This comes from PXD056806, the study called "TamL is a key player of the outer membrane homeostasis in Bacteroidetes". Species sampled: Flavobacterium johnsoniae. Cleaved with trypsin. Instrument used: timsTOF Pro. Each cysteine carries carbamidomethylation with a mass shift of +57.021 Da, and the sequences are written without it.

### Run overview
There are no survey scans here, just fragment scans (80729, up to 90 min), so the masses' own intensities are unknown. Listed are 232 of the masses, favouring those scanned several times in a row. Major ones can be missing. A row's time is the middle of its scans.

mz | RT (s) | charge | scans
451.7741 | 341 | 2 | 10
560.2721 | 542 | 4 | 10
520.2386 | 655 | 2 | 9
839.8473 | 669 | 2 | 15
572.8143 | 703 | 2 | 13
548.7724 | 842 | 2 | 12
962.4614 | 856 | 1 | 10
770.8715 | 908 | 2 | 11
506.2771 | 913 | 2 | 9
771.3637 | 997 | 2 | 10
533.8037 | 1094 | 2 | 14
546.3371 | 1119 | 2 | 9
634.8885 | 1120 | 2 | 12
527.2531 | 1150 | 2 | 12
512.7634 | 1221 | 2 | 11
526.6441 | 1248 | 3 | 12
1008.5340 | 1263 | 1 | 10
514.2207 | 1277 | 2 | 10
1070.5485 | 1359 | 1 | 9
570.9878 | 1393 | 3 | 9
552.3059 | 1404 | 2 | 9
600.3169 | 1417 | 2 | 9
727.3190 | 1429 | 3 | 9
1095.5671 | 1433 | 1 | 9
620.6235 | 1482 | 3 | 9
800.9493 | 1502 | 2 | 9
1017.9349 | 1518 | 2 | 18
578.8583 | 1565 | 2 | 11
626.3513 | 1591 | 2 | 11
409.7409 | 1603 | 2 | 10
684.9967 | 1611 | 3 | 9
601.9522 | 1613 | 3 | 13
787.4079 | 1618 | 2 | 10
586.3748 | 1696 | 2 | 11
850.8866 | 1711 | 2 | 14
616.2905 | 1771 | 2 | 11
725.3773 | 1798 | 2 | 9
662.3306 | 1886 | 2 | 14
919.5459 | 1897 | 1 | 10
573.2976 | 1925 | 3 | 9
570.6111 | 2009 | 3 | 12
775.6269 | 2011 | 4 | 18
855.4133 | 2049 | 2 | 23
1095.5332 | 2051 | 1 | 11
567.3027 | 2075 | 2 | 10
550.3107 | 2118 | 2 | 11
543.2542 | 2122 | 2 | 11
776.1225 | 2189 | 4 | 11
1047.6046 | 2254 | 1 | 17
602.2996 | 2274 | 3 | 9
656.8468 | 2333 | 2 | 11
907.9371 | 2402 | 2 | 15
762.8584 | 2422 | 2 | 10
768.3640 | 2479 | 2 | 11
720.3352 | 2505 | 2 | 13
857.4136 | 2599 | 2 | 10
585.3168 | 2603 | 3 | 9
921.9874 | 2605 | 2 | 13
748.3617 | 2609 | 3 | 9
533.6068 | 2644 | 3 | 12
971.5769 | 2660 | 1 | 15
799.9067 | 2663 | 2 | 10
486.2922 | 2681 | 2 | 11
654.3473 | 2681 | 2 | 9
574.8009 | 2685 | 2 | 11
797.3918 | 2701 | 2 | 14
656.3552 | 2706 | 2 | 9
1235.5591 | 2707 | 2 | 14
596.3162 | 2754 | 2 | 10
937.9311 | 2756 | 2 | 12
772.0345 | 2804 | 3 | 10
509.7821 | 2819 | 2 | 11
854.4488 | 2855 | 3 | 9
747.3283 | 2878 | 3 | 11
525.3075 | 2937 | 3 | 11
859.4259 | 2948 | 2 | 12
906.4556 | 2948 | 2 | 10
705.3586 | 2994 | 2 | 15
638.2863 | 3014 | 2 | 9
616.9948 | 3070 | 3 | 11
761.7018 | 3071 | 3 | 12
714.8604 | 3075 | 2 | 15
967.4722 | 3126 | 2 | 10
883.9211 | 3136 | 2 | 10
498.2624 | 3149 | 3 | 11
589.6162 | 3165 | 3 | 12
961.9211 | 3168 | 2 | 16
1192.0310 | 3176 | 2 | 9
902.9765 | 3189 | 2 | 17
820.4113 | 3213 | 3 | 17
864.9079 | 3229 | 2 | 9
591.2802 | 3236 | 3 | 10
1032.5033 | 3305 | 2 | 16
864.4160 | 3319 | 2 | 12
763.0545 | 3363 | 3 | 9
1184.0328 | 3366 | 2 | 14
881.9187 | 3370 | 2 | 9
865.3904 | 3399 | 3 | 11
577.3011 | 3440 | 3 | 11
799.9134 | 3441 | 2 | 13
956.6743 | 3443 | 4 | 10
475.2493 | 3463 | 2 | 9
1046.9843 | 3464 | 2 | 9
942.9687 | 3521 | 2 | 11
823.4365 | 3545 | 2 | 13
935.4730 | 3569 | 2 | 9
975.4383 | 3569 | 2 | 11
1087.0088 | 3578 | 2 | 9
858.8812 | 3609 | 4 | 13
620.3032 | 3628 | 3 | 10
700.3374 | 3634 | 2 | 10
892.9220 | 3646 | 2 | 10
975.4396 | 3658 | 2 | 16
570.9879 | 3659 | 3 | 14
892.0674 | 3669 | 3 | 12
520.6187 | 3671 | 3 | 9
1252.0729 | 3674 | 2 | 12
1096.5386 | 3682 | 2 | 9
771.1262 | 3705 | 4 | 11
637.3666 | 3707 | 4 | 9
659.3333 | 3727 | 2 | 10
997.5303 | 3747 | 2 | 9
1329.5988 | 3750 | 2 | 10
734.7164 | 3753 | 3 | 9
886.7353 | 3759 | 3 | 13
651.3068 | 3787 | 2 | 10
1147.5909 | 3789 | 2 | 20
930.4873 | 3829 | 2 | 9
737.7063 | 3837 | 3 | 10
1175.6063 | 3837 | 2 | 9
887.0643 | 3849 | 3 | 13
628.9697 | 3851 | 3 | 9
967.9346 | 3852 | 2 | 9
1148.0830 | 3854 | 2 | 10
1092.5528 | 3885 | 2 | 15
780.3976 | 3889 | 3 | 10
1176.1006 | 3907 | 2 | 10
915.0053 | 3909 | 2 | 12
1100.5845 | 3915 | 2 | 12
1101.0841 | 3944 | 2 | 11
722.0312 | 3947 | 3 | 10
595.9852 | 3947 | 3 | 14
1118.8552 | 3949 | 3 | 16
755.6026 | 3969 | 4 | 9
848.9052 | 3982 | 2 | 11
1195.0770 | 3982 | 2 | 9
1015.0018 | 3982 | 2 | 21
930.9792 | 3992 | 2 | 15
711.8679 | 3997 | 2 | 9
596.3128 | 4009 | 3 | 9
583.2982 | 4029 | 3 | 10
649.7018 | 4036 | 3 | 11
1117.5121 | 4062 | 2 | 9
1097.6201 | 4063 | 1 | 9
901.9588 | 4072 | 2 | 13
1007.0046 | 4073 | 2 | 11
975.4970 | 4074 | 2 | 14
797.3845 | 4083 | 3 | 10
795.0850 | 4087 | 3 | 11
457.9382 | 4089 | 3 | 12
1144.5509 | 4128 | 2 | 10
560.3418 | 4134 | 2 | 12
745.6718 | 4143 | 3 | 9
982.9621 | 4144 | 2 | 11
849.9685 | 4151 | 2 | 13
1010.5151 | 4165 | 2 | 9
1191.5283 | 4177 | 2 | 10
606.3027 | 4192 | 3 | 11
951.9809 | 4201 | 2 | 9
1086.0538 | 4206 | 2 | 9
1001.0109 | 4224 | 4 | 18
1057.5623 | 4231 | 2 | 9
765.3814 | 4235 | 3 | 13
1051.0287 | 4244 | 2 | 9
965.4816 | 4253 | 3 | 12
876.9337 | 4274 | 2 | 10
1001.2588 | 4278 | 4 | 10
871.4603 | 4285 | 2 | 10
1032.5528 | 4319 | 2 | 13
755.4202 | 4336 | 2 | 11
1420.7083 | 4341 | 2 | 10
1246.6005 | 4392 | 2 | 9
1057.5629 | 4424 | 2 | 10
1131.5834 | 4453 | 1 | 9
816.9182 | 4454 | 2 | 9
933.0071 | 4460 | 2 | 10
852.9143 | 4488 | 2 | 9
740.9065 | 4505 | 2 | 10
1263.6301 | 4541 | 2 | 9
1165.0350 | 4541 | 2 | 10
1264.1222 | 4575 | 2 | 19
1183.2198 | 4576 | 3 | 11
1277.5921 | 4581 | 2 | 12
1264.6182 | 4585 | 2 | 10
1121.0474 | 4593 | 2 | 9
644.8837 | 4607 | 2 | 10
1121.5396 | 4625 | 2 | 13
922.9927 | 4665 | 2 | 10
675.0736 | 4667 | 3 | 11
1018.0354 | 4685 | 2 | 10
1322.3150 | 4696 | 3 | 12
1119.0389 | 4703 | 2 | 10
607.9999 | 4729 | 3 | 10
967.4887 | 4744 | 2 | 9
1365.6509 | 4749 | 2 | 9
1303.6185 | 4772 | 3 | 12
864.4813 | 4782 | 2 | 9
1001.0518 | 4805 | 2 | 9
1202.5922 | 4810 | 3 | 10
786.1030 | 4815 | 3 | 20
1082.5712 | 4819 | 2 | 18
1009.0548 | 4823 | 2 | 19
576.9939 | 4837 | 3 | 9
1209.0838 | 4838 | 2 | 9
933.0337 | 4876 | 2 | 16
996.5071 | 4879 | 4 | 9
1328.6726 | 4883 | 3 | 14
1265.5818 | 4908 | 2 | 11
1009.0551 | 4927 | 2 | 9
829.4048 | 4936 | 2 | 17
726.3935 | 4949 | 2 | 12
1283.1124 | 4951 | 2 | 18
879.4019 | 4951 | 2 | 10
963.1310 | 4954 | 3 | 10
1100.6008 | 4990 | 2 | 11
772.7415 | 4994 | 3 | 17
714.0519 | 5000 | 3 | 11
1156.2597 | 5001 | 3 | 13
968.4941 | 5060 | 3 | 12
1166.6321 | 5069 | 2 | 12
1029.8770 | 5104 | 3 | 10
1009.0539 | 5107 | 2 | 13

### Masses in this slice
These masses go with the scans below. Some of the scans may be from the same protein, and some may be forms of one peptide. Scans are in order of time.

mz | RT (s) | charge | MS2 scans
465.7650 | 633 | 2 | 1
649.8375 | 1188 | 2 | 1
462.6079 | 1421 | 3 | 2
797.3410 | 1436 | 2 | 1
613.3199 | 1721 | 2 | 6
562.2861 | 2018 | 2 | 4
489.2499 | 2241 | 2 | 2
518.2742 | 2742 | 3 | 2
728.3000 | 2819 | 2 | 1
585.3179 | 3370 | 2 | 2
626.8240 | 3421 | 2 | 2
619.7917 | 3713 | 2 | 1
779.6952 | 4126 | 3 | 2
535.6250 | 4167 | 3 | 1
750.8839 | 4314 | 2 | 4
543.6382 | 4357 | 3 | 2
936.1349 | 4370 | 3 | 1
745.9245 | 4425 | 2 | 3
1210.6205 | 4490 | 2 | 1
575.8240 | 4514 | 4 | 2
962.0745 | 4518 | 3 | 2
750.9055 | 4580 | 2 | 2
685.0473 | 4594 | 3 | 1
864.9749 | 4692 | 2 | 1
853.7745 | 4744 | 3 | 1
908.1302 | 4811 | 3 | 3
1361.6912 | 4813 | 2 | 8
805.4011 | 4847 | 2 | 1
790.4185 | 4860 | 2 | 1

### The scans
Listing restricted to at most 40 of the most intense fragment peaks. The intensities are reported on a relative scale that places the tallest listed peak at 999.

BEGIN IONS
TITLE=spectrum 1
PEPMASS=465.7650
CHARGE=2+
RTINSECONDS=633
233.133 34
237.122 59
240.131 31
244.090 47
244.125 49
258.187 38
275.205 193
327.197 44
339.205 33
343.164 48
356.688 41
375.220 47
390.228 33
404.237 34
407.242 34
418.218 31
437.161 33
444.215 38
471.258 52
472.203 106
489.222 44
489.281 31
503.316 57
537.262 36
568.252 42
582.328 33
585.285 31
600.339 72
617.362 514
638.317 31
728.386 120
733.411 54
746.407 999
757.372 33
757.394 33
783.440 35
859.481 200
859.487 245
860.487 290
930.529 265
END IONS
Leading candidate: ALENLDKK - 99%
Peaks accounted for: EN internal 244.090, y2 275.205, y3 390.228, NLDK internal 471.258, ENLD internal 472.203, y4 503.316, y5-NH3 600.339, y5 617.362, b6-H2O 638.317, y6-H2O 728.386, y6 746.407, y7 859.487, precursor 930.529

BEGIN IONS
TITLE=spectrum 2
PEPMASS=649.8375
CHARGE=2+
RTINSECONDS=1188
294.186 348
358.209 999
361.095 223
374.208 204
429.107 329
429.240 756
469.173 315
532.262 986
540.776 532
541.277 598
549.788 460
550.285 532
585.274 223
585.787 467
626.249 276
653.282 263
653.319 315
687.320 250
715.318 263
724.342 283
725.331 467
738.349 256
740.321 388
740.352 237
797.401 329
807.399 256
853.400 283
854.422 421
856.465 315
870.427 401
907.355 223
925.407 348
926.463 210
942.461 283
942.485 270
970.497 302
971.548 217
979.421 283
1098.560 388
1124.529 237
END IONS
Leading candidate: SIQDQNAIAPGGK - 90%
Peaks accounted for: y4 358.209, y5 429.240, y11-H2O²⁺ 540.776, y11-NH3²⁺ 541.277, y11²⁺ 549.788, y11²⁺ iso1 550.285, b7-NH3 740.321, b8-NH3 853.400, b8 870.427, y10 970.497, y11 1098.560

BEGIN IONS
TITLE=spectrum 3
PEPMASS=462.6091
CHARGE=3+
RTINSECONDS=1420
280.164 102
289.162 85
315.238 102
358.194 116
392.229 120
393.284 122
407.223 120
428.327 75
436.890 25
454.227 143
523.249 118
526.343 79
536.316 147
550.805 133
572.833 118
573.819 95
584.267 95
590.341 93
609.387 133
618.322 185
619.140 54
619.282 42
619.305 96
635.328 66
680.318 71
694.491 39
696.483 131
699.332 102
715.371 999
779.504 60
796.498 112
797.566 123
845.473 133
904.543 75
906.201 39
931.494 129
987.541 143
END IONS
Leading candidate: KITISKPSIENR - 90%
Peaks accounted for: y2 289.162, a3 315.238, y6²⁺ 358.194, y5 618.322, y6 715.371

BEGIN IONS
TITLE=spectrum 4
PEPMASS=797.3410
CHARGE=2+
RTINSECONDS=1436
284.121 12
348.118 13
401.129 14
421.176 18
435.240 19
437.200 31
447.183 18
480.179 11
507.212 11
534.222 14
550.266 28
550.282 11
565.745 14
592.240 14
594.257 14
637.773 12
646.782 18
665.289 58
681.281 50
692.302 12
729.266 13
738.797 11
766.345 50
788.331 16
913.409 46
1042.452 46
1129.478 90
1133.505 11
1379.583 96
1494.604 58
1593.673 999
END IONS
Leading candidate: VDSYSEFTDDKCK - 99%
Peaks accounted for: b3-H2O 284.121, y3 435.240, b4-H2O 447.183, b5-H2O 534.222, y4 550.266, y10-H2O²⁺ 637.773, y10²⁺ 646.782, y5 665.289, b6 681.281, y12-H2O²⁺ 738.797, y6 766.345, precursor-H2O²⁺ 788.331, y7 913.409, y8 1042.452, y9 1129.478, y11 1379.583, y12 1494.604, precursor 1593.673

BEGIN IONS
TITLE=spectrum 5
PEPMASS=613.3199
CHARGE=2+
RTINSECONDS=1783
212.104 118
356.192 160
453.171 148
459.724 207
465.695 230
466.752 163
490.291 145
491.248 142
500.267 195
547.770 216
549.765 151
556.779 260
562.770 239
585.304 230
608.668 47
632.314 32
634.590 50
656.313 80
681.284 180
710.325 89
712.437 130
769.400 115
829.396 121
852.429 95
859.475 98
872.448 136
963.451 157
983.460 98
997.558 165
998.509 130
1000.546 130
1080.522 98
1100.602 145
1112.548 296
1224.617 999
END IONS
Leading candidate: INQTLDAWHK - 99%
Peaks accounted for: b3 356.192, y8-NH3²⁺ 491.248, y9-H2O²⁺ 547.770, y9²⁺ 556.779, y5 656.313, y6 769.400, y7-H2O 852.429, y8 998.509, y9 1112.548

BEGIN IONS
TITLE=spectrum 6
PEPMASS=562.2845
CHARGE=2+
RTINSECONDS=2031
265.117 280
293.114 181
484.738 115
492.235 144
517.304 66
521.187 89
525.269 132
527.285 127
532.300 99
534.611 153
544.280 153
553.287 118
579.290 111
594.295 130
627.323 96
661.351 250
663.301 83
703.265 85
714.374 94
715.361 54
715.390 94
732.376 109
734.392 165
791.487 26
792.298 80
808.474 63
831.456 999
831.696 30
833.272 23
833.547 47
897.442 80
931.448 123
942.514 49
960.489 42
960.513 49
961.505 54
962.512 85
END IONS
Leading candidate: YEVAELTGNK - 99%
Peaks accounted for: a2 265.117, b2 293.114, y5 532.300, precursor-H2O²⁺ 553.287, y6 661.351, y7-H2O 714.374, y7-NH3 715.361, y7 732.376, y8 831.456, y9 960.489

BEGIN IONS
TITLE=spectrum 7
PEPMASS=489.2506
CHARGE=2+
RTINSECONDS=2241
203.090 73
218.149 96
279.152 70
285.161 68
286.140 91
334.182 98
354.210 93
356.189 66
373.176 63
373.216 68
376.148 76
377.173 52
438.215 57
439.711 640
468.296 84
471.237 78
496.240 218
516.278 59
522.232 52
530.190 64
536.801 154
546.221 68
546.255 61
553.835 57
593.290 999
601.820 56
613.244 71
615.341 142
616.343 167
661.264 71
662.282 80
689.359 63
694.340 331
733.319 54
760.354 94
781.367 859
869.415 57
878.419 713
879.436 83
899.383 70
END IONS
Leading candidate: VPSTPYDAK - 99%
Peaks accounted for: y2 218.149, PST internal 286.140, PYD internal 376.148, y8²⁺ 439.711, y4 496.240, PSTPY internal 546.255, y5 593.290, y6 694.340, b7 760.354, y7 781.367, y8 878.419

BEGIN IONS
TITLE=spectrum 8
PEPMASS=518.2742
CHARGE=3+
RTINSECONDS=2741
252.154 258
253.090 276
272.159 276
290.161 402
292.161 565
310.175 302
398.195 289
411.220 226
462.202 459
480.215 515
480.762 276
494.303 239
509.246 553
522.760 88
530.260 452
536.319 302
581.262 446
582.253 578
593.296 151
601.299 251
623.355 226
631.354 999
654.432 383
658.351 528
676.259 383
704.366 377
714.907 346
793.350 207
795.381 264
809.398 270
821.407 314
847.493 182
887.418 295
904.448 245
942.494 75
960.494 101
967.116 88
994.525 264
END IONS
Leading candidate: HIDNIDTLHAIYK - 90%
Peaks accounted for: y2 310.175, b4-H2O 462.202, b4 480.215, y8²⁺ 480.762, y4 494.303, b9²⁺ 530.260, b5 593.296, y5 631.354, b8-H2O 904.448, y8-H2O 942.494

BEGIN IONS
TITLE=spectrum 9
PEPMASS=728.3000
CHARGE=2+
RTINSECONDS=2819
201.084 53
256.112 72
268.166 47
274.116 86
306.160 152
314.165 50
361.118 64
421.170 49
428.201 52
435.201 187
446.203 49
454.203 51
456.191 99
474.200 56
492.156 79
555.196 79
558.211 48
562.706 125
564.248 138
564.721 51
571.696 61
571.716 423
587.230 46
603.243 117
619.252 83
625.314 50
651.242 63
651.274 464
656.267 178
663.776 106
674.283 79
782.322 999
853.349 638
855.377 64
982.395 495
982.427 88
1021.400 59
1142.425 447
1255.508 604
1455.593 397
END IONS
Leading candidate: EAICEAMSEEMR - 99%
Peaks accounted for: b2 201.084, y2 306.160, CEA internal 361.118, y3 435.201, a4 446.203, b4-H2O 456.191, b4 474.200, CEAM internal 492.156, y9-H2O²⁺ 562.706, y4 564.248, y9²⁺ 571.716, b5 603.243, y10-H2O²⁺ 619.252, y5 651.274, b6-H2O 656.267, y11²⁺ 663.776, b6 674.283, y6 782.322, y7 853.349, y8 982.395, b9 1021.400, y9 1142.425, y10 1255.508, precursor 1455.593

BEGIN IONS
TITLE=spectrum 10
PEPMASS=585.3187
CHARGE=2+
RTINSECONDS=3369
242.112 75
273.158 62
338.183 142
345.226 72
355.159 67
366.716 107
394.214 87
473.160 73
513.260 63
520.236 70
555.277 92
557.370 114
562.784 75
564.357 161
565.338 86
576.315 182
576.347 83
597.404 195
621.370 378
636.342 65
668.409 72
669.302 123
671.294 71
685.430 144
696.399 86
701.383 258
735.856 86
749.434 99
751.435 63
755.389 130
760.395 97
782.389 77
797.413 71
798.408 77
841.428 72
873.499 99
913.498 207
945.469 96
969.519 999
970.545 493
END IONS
Leading candidate: SIGYQGLIYR - 99%
Peaks accounted for: y2 338.183, y4 564.357, precursor-H2O²⁺ 576.315, y5 621.370, y6 749.434, y8 969.519

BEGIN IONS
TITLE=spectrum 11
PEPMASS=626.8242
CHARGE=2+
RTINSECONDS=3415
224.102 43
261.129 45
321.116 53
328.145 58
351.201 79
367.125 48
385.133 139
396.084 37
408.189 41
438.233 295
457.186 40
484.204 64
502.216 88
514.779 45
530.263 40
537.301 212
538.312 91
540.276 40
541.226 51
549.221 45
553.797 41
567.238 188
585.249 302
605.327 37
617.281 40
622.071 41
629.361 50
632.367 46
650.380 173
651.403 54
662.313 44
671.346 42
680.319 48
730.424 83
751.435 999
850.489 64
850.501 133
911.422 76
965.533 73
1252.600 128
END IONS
Leading candidate: EGTDVTIVSFGK - 99%
Peaks accounted for: y3 351.201, b4-H2O 385.133, y4 438.233, b5-H2O 484.204, b5 502.216, y5 537.301, y11-NH3²⁺ 553.797, b6-H2O 585.249, y6-H2O 632.367, y6 650.380, y7 751.435, y8 850.501, y9 965.533

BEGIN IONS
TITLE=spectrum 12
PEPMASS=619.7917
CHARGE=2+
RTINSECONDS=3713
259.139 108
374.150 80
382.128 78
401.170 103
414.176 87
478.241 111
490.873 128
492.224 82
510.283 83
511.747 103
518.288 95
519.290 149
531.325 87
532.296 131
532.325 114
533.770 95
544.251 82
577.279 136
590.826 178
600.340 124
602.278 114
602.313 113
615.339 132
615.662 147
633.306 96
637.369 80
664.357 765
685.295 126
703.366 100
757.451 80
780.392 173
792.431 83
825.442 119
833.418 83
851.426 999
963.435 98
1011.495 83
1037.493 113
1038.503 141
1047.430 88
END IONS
Leading candidate: SNWADFEITR - 99%
Peaks accounted for: y2-NH3 259.139, y4 518.288, y6 780.392, y7-H2O 833.418, y7 851.426, b8 963.435, y8 1037.493, y8 iso1 1038.503, b9-NH3 1047.430

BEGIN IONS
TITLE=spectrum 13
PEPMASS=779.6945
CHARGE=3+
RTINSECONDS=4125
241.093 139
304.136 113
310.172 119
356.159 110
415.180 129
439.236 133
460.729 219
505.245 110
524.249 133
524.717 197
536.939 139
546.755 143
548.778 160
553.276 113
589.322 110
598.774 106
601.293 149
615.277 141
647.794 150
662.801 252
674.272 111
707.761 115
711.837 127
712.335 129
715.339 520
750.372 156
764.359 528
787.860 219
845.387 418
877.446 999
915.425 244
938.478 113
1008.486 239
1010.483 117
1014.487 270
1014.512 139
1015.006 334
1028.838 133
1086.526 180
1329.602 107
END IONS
Leading candidate: RDESIYLMGEEVAEYNGAYK - 90%
Peaks accounted for: y2 310.172, b9-H2O²⁺ 524.249, b5 601.293, b12²⁺ 711.837, b12²⁺ iso1 712.335, y6 715.339, b6 764.359, b7 877.446, y8 915.425, b8 1008.486, y9 1014.487, y12 1329.602

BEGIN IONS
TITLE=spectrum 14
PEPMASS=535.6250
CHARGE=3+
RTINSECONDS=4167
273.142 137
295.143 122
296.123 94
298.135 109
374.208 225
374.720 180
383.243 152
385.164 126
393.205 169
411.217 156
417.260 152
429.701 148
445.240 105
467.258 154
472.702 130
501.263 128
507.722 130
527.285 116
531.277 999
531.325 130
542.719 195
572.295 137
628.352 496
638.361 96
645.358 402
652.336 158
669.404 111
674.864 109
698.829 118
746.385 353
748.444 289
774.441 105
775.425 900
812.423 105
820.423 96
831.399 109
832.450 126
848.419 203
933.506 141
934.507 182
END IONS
Leading candidate: LFRPNFWISPEAK - 90%
Peaks accounted for: b3 417.260, y5 531.277, b5 628.352, y12²⁺ 746.385, b6 775.425, y7-H2O 812.423

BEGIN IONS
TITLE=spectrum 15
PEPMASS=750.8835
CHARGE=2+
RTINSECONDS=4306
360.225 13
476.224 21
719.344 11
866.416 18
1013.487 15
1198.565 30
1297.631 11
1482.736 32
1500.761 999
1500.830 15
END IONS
Leading candidate: unassigned

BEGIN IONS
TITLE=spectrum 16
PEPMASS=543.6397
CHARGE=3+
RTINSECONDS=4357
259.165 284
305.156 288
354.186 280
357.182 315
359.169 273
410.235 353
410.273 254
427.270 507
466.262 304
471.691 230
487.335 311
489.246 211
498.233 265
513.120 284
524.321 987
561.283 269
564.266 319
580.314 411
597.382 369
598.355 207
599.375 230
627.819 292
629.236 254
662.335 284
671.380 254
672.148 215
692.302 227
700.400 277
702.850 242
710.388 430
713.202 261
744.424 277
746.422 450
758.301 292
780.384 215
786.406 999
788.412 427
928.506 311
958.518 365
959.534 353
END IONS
Leading candidate: KLANPFDVEQLINK - 90%
Peaks accounted for: NPF internal 359.169, b4-NH3 410.235, b4 427.270, b5 524.321, y5-NH3 598.355, b6 671.380, y6 744.424, b7 786.406, y8 958.518

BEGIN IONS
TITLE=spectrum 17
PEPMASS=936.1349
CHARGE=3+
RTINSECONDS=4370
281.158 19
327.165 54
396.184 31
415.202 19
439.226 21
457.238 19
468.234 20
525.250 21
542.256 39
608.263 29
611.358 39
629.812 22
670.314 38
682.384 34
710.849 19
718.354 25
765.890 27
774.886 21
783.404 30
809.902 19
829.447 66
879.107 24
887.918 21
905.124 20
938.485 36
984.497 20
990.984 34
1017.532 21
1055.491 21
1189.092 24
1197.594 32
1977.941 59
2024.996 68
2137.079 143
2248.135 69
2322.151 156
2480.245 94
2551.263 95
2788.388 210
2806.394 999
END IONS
Leading candidate: GPTASAGQLGATHSQALENWFANT[Dehydrated]PGLK - 35% / none of these - 65%
Peaks accounted for: b4 327.165, b5-H2O 396.184, b7 542.256, y6 611.358, y11²⁺ 629.812, b8 670.314, y7 682.384, b16²⁺ 718.354, b17-H2O²⁺ 765.890, b17²⁺ 774.886, b9 783.404, y8 829.447, b19-NH3²⁺ 887.918, b20 1977.941, y20 2137.079, y21-NH3 2248.135, y22 2322.151, y24 2480.245, y25 2551.263, precursor 2806.394

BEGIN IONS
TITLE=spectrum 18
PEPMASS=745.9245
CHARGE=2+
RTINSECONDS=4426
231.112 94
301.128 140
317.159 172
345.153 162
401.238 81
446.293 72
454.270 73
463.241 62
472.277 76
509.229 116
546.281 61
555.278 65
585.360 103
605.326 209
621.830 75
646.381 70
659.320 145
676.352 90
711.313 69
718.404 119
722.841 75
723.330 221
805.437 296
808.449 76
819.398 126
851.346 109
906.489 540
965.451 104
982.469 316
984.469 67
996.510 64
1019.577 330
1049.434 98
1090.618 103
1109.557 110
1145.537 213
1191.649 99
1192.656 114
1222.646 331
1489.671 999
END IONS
Leading candidate: SLVTAITSIGNSSLK - 99%
Peaks accounted for: b4 401.238, b5-H2O 454.270, b5 472.277, b6 585.360, y6 605.326, y7 718.404, y8 805.437, y9 906.489, y10 1019.577, y11 1090.618, y12 1191.649, y12 iso1 1192.656

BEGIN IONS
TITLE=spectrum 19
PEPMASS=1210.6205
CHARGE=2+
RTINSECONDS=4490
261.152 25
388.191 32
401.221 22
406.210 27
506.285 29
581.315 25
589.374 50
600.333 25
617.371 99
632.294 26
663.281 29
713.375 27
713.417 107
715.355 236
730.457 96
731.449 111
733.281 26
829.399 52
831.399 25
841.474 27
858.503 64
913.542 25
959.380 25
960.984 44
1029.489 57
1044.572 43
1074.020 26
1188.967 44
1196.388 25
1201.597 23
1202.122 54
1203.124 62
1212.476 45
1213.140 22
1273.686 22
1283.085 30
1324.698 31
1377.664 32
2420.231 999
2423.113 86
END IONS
Leading candidate: QYIVLLQADPSYTVNPEDINK - 90%
Peaks accounted for: y2 261.152, b3-NH3 388.191, b5-NH3 600.333, b5 617.371, b6-NH3 713.417, y6 715.355, b6 730.457, y7 829.399, b7-NH3 841.474, b7 858.503, b9 1044.572, precursor-H2O²⁺ 1201.597, precursor-NH3²⁺ 1202.122, precursor 2420.231

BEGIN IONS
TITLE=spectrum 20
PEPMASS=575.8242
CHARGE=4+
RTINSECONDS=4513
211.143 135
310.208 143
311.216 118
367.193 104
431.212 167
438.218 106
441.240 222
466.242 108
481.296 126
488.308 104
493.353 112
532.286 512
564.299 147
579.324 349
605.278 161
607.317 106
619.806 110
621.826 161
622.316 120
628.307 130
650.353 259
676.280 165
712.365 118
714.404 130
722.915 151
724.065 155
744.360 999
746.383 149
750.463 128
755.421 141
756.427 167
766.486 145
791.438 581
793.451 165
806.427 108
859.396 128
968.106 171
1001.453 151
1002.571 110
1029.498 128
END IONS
Leading candidate: LAIDHQIPIVPIVFPDNKDR - 60% / none of these - 40%
Peaks accounted for: PIV internal 310.208, y4 532.286, y11²⁺ 650.353, y6 744.360, y13²⁺ 755.421, b7 791.438

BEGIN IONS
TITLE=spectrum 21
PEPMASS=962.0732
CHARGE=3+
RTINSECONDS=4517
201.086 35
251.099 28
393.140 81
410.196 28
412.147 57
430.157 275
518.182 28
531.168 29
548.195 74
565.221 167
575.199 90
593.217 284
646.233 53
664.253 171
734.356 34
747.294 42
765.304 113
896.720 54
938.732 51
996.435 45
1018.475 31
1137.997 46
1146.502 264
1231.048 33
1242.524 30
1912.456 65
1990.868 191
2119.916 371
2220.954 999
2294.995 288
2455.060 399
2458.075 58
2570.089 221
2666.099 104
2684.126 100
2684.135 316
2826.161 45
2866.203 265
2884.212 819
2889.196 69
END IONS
Leading candidate: AENDYATEDFMMWYVAEQREEEK - 90%
Peaks accounted for: b2 201.086, NDY internal 393.140, b4-H2O 412.147, b4 430.157, a5 565.221, b5 593.217, b6 664.253, b7-H2O 747.294, b7 765.304, y8 1018.475, y18-NH3²⁺ 1137.997, y18²⁺ 1146.502, y15 1990.868, y16 2119.916, y17 2220.954, y19 2455.060, y20 2570.089, y21-H2O 2666.099, y21 2684.126, precursor 2884.212

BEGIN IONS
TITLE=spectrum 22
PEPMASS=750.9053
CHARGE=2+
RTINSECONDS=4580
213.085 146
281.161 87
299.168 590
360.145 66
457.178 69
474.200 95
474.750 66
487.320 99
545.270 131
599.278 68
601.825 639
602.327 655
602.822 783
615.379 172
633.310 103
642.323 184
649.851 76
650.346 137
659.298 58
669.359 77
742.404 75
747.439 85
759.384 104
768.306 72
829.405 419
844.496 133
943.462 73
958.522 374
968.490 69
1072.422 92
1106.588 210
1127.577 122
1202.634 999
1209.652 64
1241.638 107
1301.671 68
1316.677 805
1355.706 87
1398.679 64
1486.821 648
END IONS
Leading candidate: LANPFDVEQLINK - 99%
Peaks accounted for: b3-H2O 281.161, b3 299.168, y4 487.320, y10²⁺ 601.825, y10²⁺ iso1 602.327, y5 615.379, y11-H2O²⁺ 649.851, precursor-NH3²⁺ 742.404, y8 958.522, b10 1127.577, y10 1202.634, y11 1316.677

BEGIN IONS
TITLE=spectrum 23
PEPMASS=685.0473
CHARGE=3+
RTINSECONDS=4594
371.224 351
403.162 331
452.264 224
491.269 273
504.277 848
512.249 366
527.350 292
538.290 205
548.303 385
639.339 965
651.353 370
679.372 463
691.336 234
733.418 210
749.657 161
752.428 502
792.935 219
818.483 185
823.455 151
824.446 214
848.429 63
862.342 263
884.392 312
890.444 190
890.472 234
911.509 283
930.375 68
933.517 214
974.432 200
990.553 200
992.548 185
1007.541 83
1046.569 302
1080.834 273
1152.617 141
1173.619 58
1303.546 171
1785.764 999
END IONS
Leading candidate: LKEIALSGFSPSALTSYIR - 90%
Peaks accounted for: b3 371.224, y9²⁺ 504.277, y4 538.290, y5 639.339, b13²⁺ 651.353, precursor-NH3³⁺ 679.372, y6 752.428, b16-H2O²⁺ 792.935, y7 823.455, y9 1007.541, b10 1046.569

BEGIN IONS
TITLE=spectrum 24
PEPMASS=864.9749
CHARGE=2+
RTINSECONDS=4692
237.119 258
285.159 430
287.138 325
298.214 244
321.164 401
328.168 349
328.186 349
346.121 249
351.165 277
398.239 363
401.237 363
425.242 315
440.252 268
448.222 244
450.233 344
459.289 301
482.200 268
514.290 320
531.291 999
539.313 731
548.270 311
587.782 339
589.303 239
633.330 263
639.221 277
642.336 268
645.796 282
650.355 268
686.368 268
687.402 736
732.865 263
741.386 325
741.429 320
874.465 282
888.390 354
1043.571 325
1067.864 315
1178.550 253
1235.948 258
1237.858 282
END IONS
Leading candidate: no reliable match

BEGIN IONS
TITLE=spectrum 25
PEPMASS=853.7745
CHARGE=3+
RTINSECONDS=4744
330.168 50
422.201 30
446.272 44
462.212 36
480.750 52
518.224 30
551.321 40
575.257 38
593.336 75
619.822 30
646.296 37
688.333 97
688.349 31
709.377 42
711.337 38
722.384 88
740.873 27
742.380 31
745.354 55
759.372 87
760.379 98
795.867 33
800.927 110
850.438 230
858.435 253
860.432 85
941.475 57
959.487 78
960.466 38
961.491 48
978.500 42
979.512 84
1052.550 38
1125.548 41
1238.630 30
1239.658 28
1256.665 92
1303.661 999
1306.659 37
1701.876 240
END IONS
Leading candidate: ITDMGGIAVTPSIPEVQQEFASLR - 99%
Peaks accounted for: b3 330.168, y4 446.272, y8-H2O²⁺ 480.750, b5 518.224, b6 575.257, y5 593.336, b7 688.333, y6 722.384, b8 759.372, y14²⁺ 800.927, y7 850.438, b9 858.435, b10-H2O 941.475, b10 959.487, y8-NH3 961.491, y8 978.500, b12-H2O 1125.548, b13-H2O 1238.630, b13 1256.665, y11 1303.661, y15 1701.876

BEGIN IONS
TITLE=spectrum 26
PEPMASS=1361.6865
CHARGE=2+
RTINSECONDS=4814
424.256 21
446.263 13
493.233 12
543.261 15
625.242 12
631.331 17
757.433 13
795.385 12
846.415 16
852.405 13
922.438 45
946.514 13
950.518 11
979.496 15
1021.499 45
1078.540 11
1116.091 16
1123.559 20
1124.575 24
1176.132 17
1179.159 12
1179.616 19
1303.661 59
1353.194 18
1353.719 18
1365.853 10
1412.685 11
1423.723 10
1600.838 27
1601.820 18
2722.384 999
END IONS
Compared with scan 25, this peptide measures about 163.06 Da heavier. Recurring here: that scan's y4 and y11. Moved by the same mass: that scan's b3 to 493.233 (b4 here), b8 to 922.438 (b9 here), b9 to 1021.499 (b10 here).
Leading candidate: YITDMGGIAVTPSIPEVQQEFASLR - 90%
Peaks accounted for: y4 446.263, b4 493.233, b9 922.438, b10 1021.499, y11 1303.661, precursor-NH3²⁺ 1353.194, y14 1600.838, precursor 2722.384

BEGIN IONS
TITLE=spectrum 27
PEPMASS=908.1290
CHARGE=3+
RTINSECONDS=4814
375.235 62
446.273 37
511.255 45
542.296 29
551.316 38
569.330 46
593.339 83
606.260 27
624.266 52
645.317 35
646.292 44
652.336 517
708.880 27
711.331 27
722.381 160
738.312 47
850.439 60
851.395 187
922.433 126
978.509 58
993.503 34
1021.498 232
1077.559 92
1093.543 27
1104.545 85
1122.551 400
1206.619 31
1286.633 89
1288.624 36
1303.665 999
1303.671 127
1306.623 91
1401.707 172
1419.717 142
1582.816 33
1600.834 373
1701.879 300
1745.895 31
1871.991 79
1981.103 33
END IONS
The same neutral mass as scan 26, in a different charge state and at about the same time. Shared peaks include scan 26's b9, b10, y4, y11 and y14.
Leading candidate: YITDMGGIAVTPSIPEVQQEFASLR - 99%
Peaks accounted for: y3 375.235, y4 446.273, y5 593.339, b5-H2O 606.260, b5 624.266, y11²⁺ 652.336, y12²⁺ 708.880, PEVQQE internal 711.331, y6 722.381, b7 738.312, y7 850.439, b8 851.395, b9 922.433, y8 978.509, a10 993.503, b10 1021.498, y9 1077.559, b11-H2O 1104.545, b11 1122.551, y10 1206.619, y11-NH3 1286.633, b13-H2O 1288.624, y11 1303.665, b13 1306.623, b14-H2O 1401.707, b14 1419.717, y14-H2O 1582.816, y14 1600.834, y15 1701.879, y17 1871.991

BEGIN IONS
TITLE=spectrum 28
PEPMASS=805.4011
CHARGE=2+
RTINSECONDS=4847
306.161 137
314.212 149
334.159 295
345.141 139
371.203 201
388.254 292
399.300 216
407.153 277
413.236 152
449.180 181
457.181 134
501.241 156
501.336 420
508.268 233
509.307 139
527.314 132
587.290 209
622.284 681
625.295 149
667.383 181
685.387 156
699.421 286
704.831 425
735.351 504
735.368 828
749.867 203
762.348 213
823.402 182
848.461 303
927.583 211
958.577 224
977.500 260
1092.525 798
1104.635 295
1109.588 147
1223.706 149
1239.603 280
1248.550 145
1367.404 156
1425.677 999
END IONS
Leading candidate: LAWFDELLDTQMK - 99%
Peaks accounted for: DTQ internal 345.141, b3 371.203, WFD internal 449.180, y5 622.284, y11-NH3²⁺ 704.831, y6 735.368, b6 762.348, y7 848.461, y8 977.500, y9 1092.525, y10 1239.603, y11 1425.677

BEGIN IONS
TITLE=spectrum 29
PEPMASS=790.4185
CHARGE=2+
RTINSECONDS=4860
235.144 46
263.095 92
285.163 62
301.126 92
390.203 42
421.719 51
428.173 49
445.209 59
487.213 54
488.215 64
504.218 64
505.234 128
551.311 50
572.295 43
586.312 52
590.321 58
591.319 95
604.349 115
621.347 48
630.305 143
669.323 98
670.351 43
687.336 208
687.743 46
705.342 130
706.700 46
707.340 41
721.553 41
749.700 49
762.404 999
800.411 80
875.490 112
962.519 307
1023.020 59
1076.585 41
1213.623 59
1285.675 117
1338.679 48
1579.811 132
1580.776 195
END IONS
Leading candidate: EIFDLSIPFEEKI - 90%
Peaks accounted for: b3 390.203, b4-H2O 487.213, b4 505.234, b6-H2O 687.336, b6 705.342, y6 762.404, b7-H2O 800.411, y7 875.490, y8 962.519

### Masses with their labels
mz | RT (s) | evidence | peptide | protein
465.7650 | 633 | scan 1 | ALENLDKK | Uncharacterized iron-regulated membrane protein (A0A1M5H482)
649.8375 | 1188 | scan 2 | SIQDQNAIAPGGK | Hydrophobic/amphiphilic exporter-1, HAE1 family (A0A1M5RCR7)
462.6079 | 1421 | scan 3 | KITISKPSIENR | Uncharacterized iron-regulated membrane protein (A0A1M5H482)
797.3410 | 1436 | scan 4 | VDSYSEFTDDKCK | Hypothetical lipoprotein (A5FJI1)
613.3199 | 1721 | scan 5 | INQTLDAWHK | SnoaL-like domain-containing protein (A5FK93)
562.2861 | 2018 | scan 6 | YEVAELTGNK | Hypothetical lipoprotein (A5FJI1)
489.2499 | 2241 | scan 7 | VPSTPYDAK | Pyruvate dehydrogenase E1 component beta subunit (A0A1B2TXN7)
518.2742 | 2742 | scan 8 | HIDNIDTLHAIYK | PD-(D/E)XK endonuclease-like domain-containing protein (A5FM38)
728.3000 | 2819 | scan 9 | EAICEAMSEEMR | Pyruvate dehydrogenase E1 component beta subunit (A0A1B2TXN7)
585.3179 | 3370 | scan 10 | SIGYQGLIYR | PD-(D/E)XK endonuclease-like domain-containing protein (A5FM38)
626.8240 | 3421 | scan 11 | EGTDVTIVSFGK | Pyruvate dehydrogenase E1 component beta subunit (A0A1B2TXN7)
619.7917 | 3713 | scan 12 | SNWADFEITR | Uncharacterized iron-regulated membrane protein (A0A1M5H482)
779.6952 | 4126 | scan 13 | RDESIYLMGEEVAEYNGAYK | Pyruvate dehydrogenase E1 component beta subunit (A0A1B2TXN7)
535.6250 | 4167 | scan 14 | LFRPNFWISPEAK | Uncharacterized protein (A5FAS6)
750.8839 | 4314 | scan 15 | unknown | -
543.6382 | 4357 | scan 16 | KLANPFDVEQLINK | Uncharacterized iron-regulated membrane protein (A0A1M5H482)
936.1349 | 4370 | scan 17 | GPTASAGQLGATHSQALENWFANT[Dehydrated]PGLK (only a guess) | Pyruvate dehydrogenase E1 component beta subunit (A0A1B2TXN7), if the peptide is right
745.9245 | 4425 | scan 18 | SLVTAITSIGNSSLK | Adhesin domain-containing protein (A5FGA4)
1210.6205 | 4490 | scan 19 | QYIVLLQADPSYTVNPEDINK | Hydrophobic/amphiphilic exporter-1, HAE1 family (A0A1M5RCR7)
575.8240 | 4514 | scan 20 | LAIDHQIPIVPIVFPDNKDR (uncertain) | 1-acyl-sn-glycerol-3-phosphate acyltransferase (A5FLA3), if the peptide is right
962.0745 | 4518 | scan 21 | AENDYATEDFMMWYVAEQREEEK | Ferritin (A5FM49)
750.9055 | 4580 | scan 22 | LANPFDVEQLINK | Uncharacterized iron-regulated membrane protein (A0A1M5H482)
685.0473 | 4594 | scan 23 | LKEIALSGFSPSALTSYIR | PD-(D/E)XK endonuclease-like domain-containing protein (A5FM38)
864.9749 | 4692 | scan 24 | unknown | -
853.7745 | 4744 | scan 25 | ITDMGGIAVTPSIPEVQQEFASLR | Ferritin (A5FM49)
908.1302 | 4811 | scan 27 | YITDMGGIAVTPSIPEVQQEFASLR | Ferritin (A5FM49)
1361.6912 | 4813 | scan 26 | YITDMGGIAVTPSIPEVQQEFASLR | Ferritin (A5FM49)
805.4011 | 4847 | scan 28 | LAWFDELLDTQMK | SnoaL-like domain-containing protein (A5FK93)
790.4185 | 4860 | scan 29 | EIFDLSIPFEEKI | PD-(D/E)XK endonuclease-like domain-containing protein (A5FM38)

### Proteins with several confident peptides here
- Scans 1, 3, 12, 16 and 22: 5 peptides of Uncharacterized iron-regulated membrane protein (SAMN05444388_101698, A0A1M5H482). These scans cover residues 62-69, 76-87, 253-266 and 269-278 of its 518 residues.
- Scans 2 and 19: 2 peptides of Hydrophobic/amphiphilic exporter-1, HAE1 family (SAMN05444388_108100, A0A1M5RCR7). These scans cover residues 207-219 and 763-783 of its 1048 residues.
- Scans 4 and 6: 2 peptides of Hypothetical lipoprotein (Fjoh_1606, A5FJI1). These scans cover residues 72-84 and 111-120 of its 143 residues.
- Scans 5 and 28: 2 peptides of SnoaL-like domain-containing protein (Fjoh_1338, A5FK93). These scans cover residues 24-33 and 98-110 of its 162 residues.
- Scans 7, 9, 11 and 13: 4 peptides of Pyruvate dehydrogenase E1 component beta subunit (SAMN05444388_101466, A0A1B2TXN7). These scans cover residues 8-39, 147-155 and 200-211 of its 325 residues. Scan 17 may belong here too.
- Scans 8, 10, 23 and 29: 4 peptides of PD-(D/E)XK endonuclease-like domain-containing protein (Fjoh_0696, A5FM38). These scans cover residues 172-181, 481-493, 643-661 and 907-919 of its 919 residues.
- Scans 21, 25, 26 and 27: 3 peptides of Ferritin (Fjoh_0690, A5FM49). These scans cover residues 69-93 and 119-141 of its 172 residues.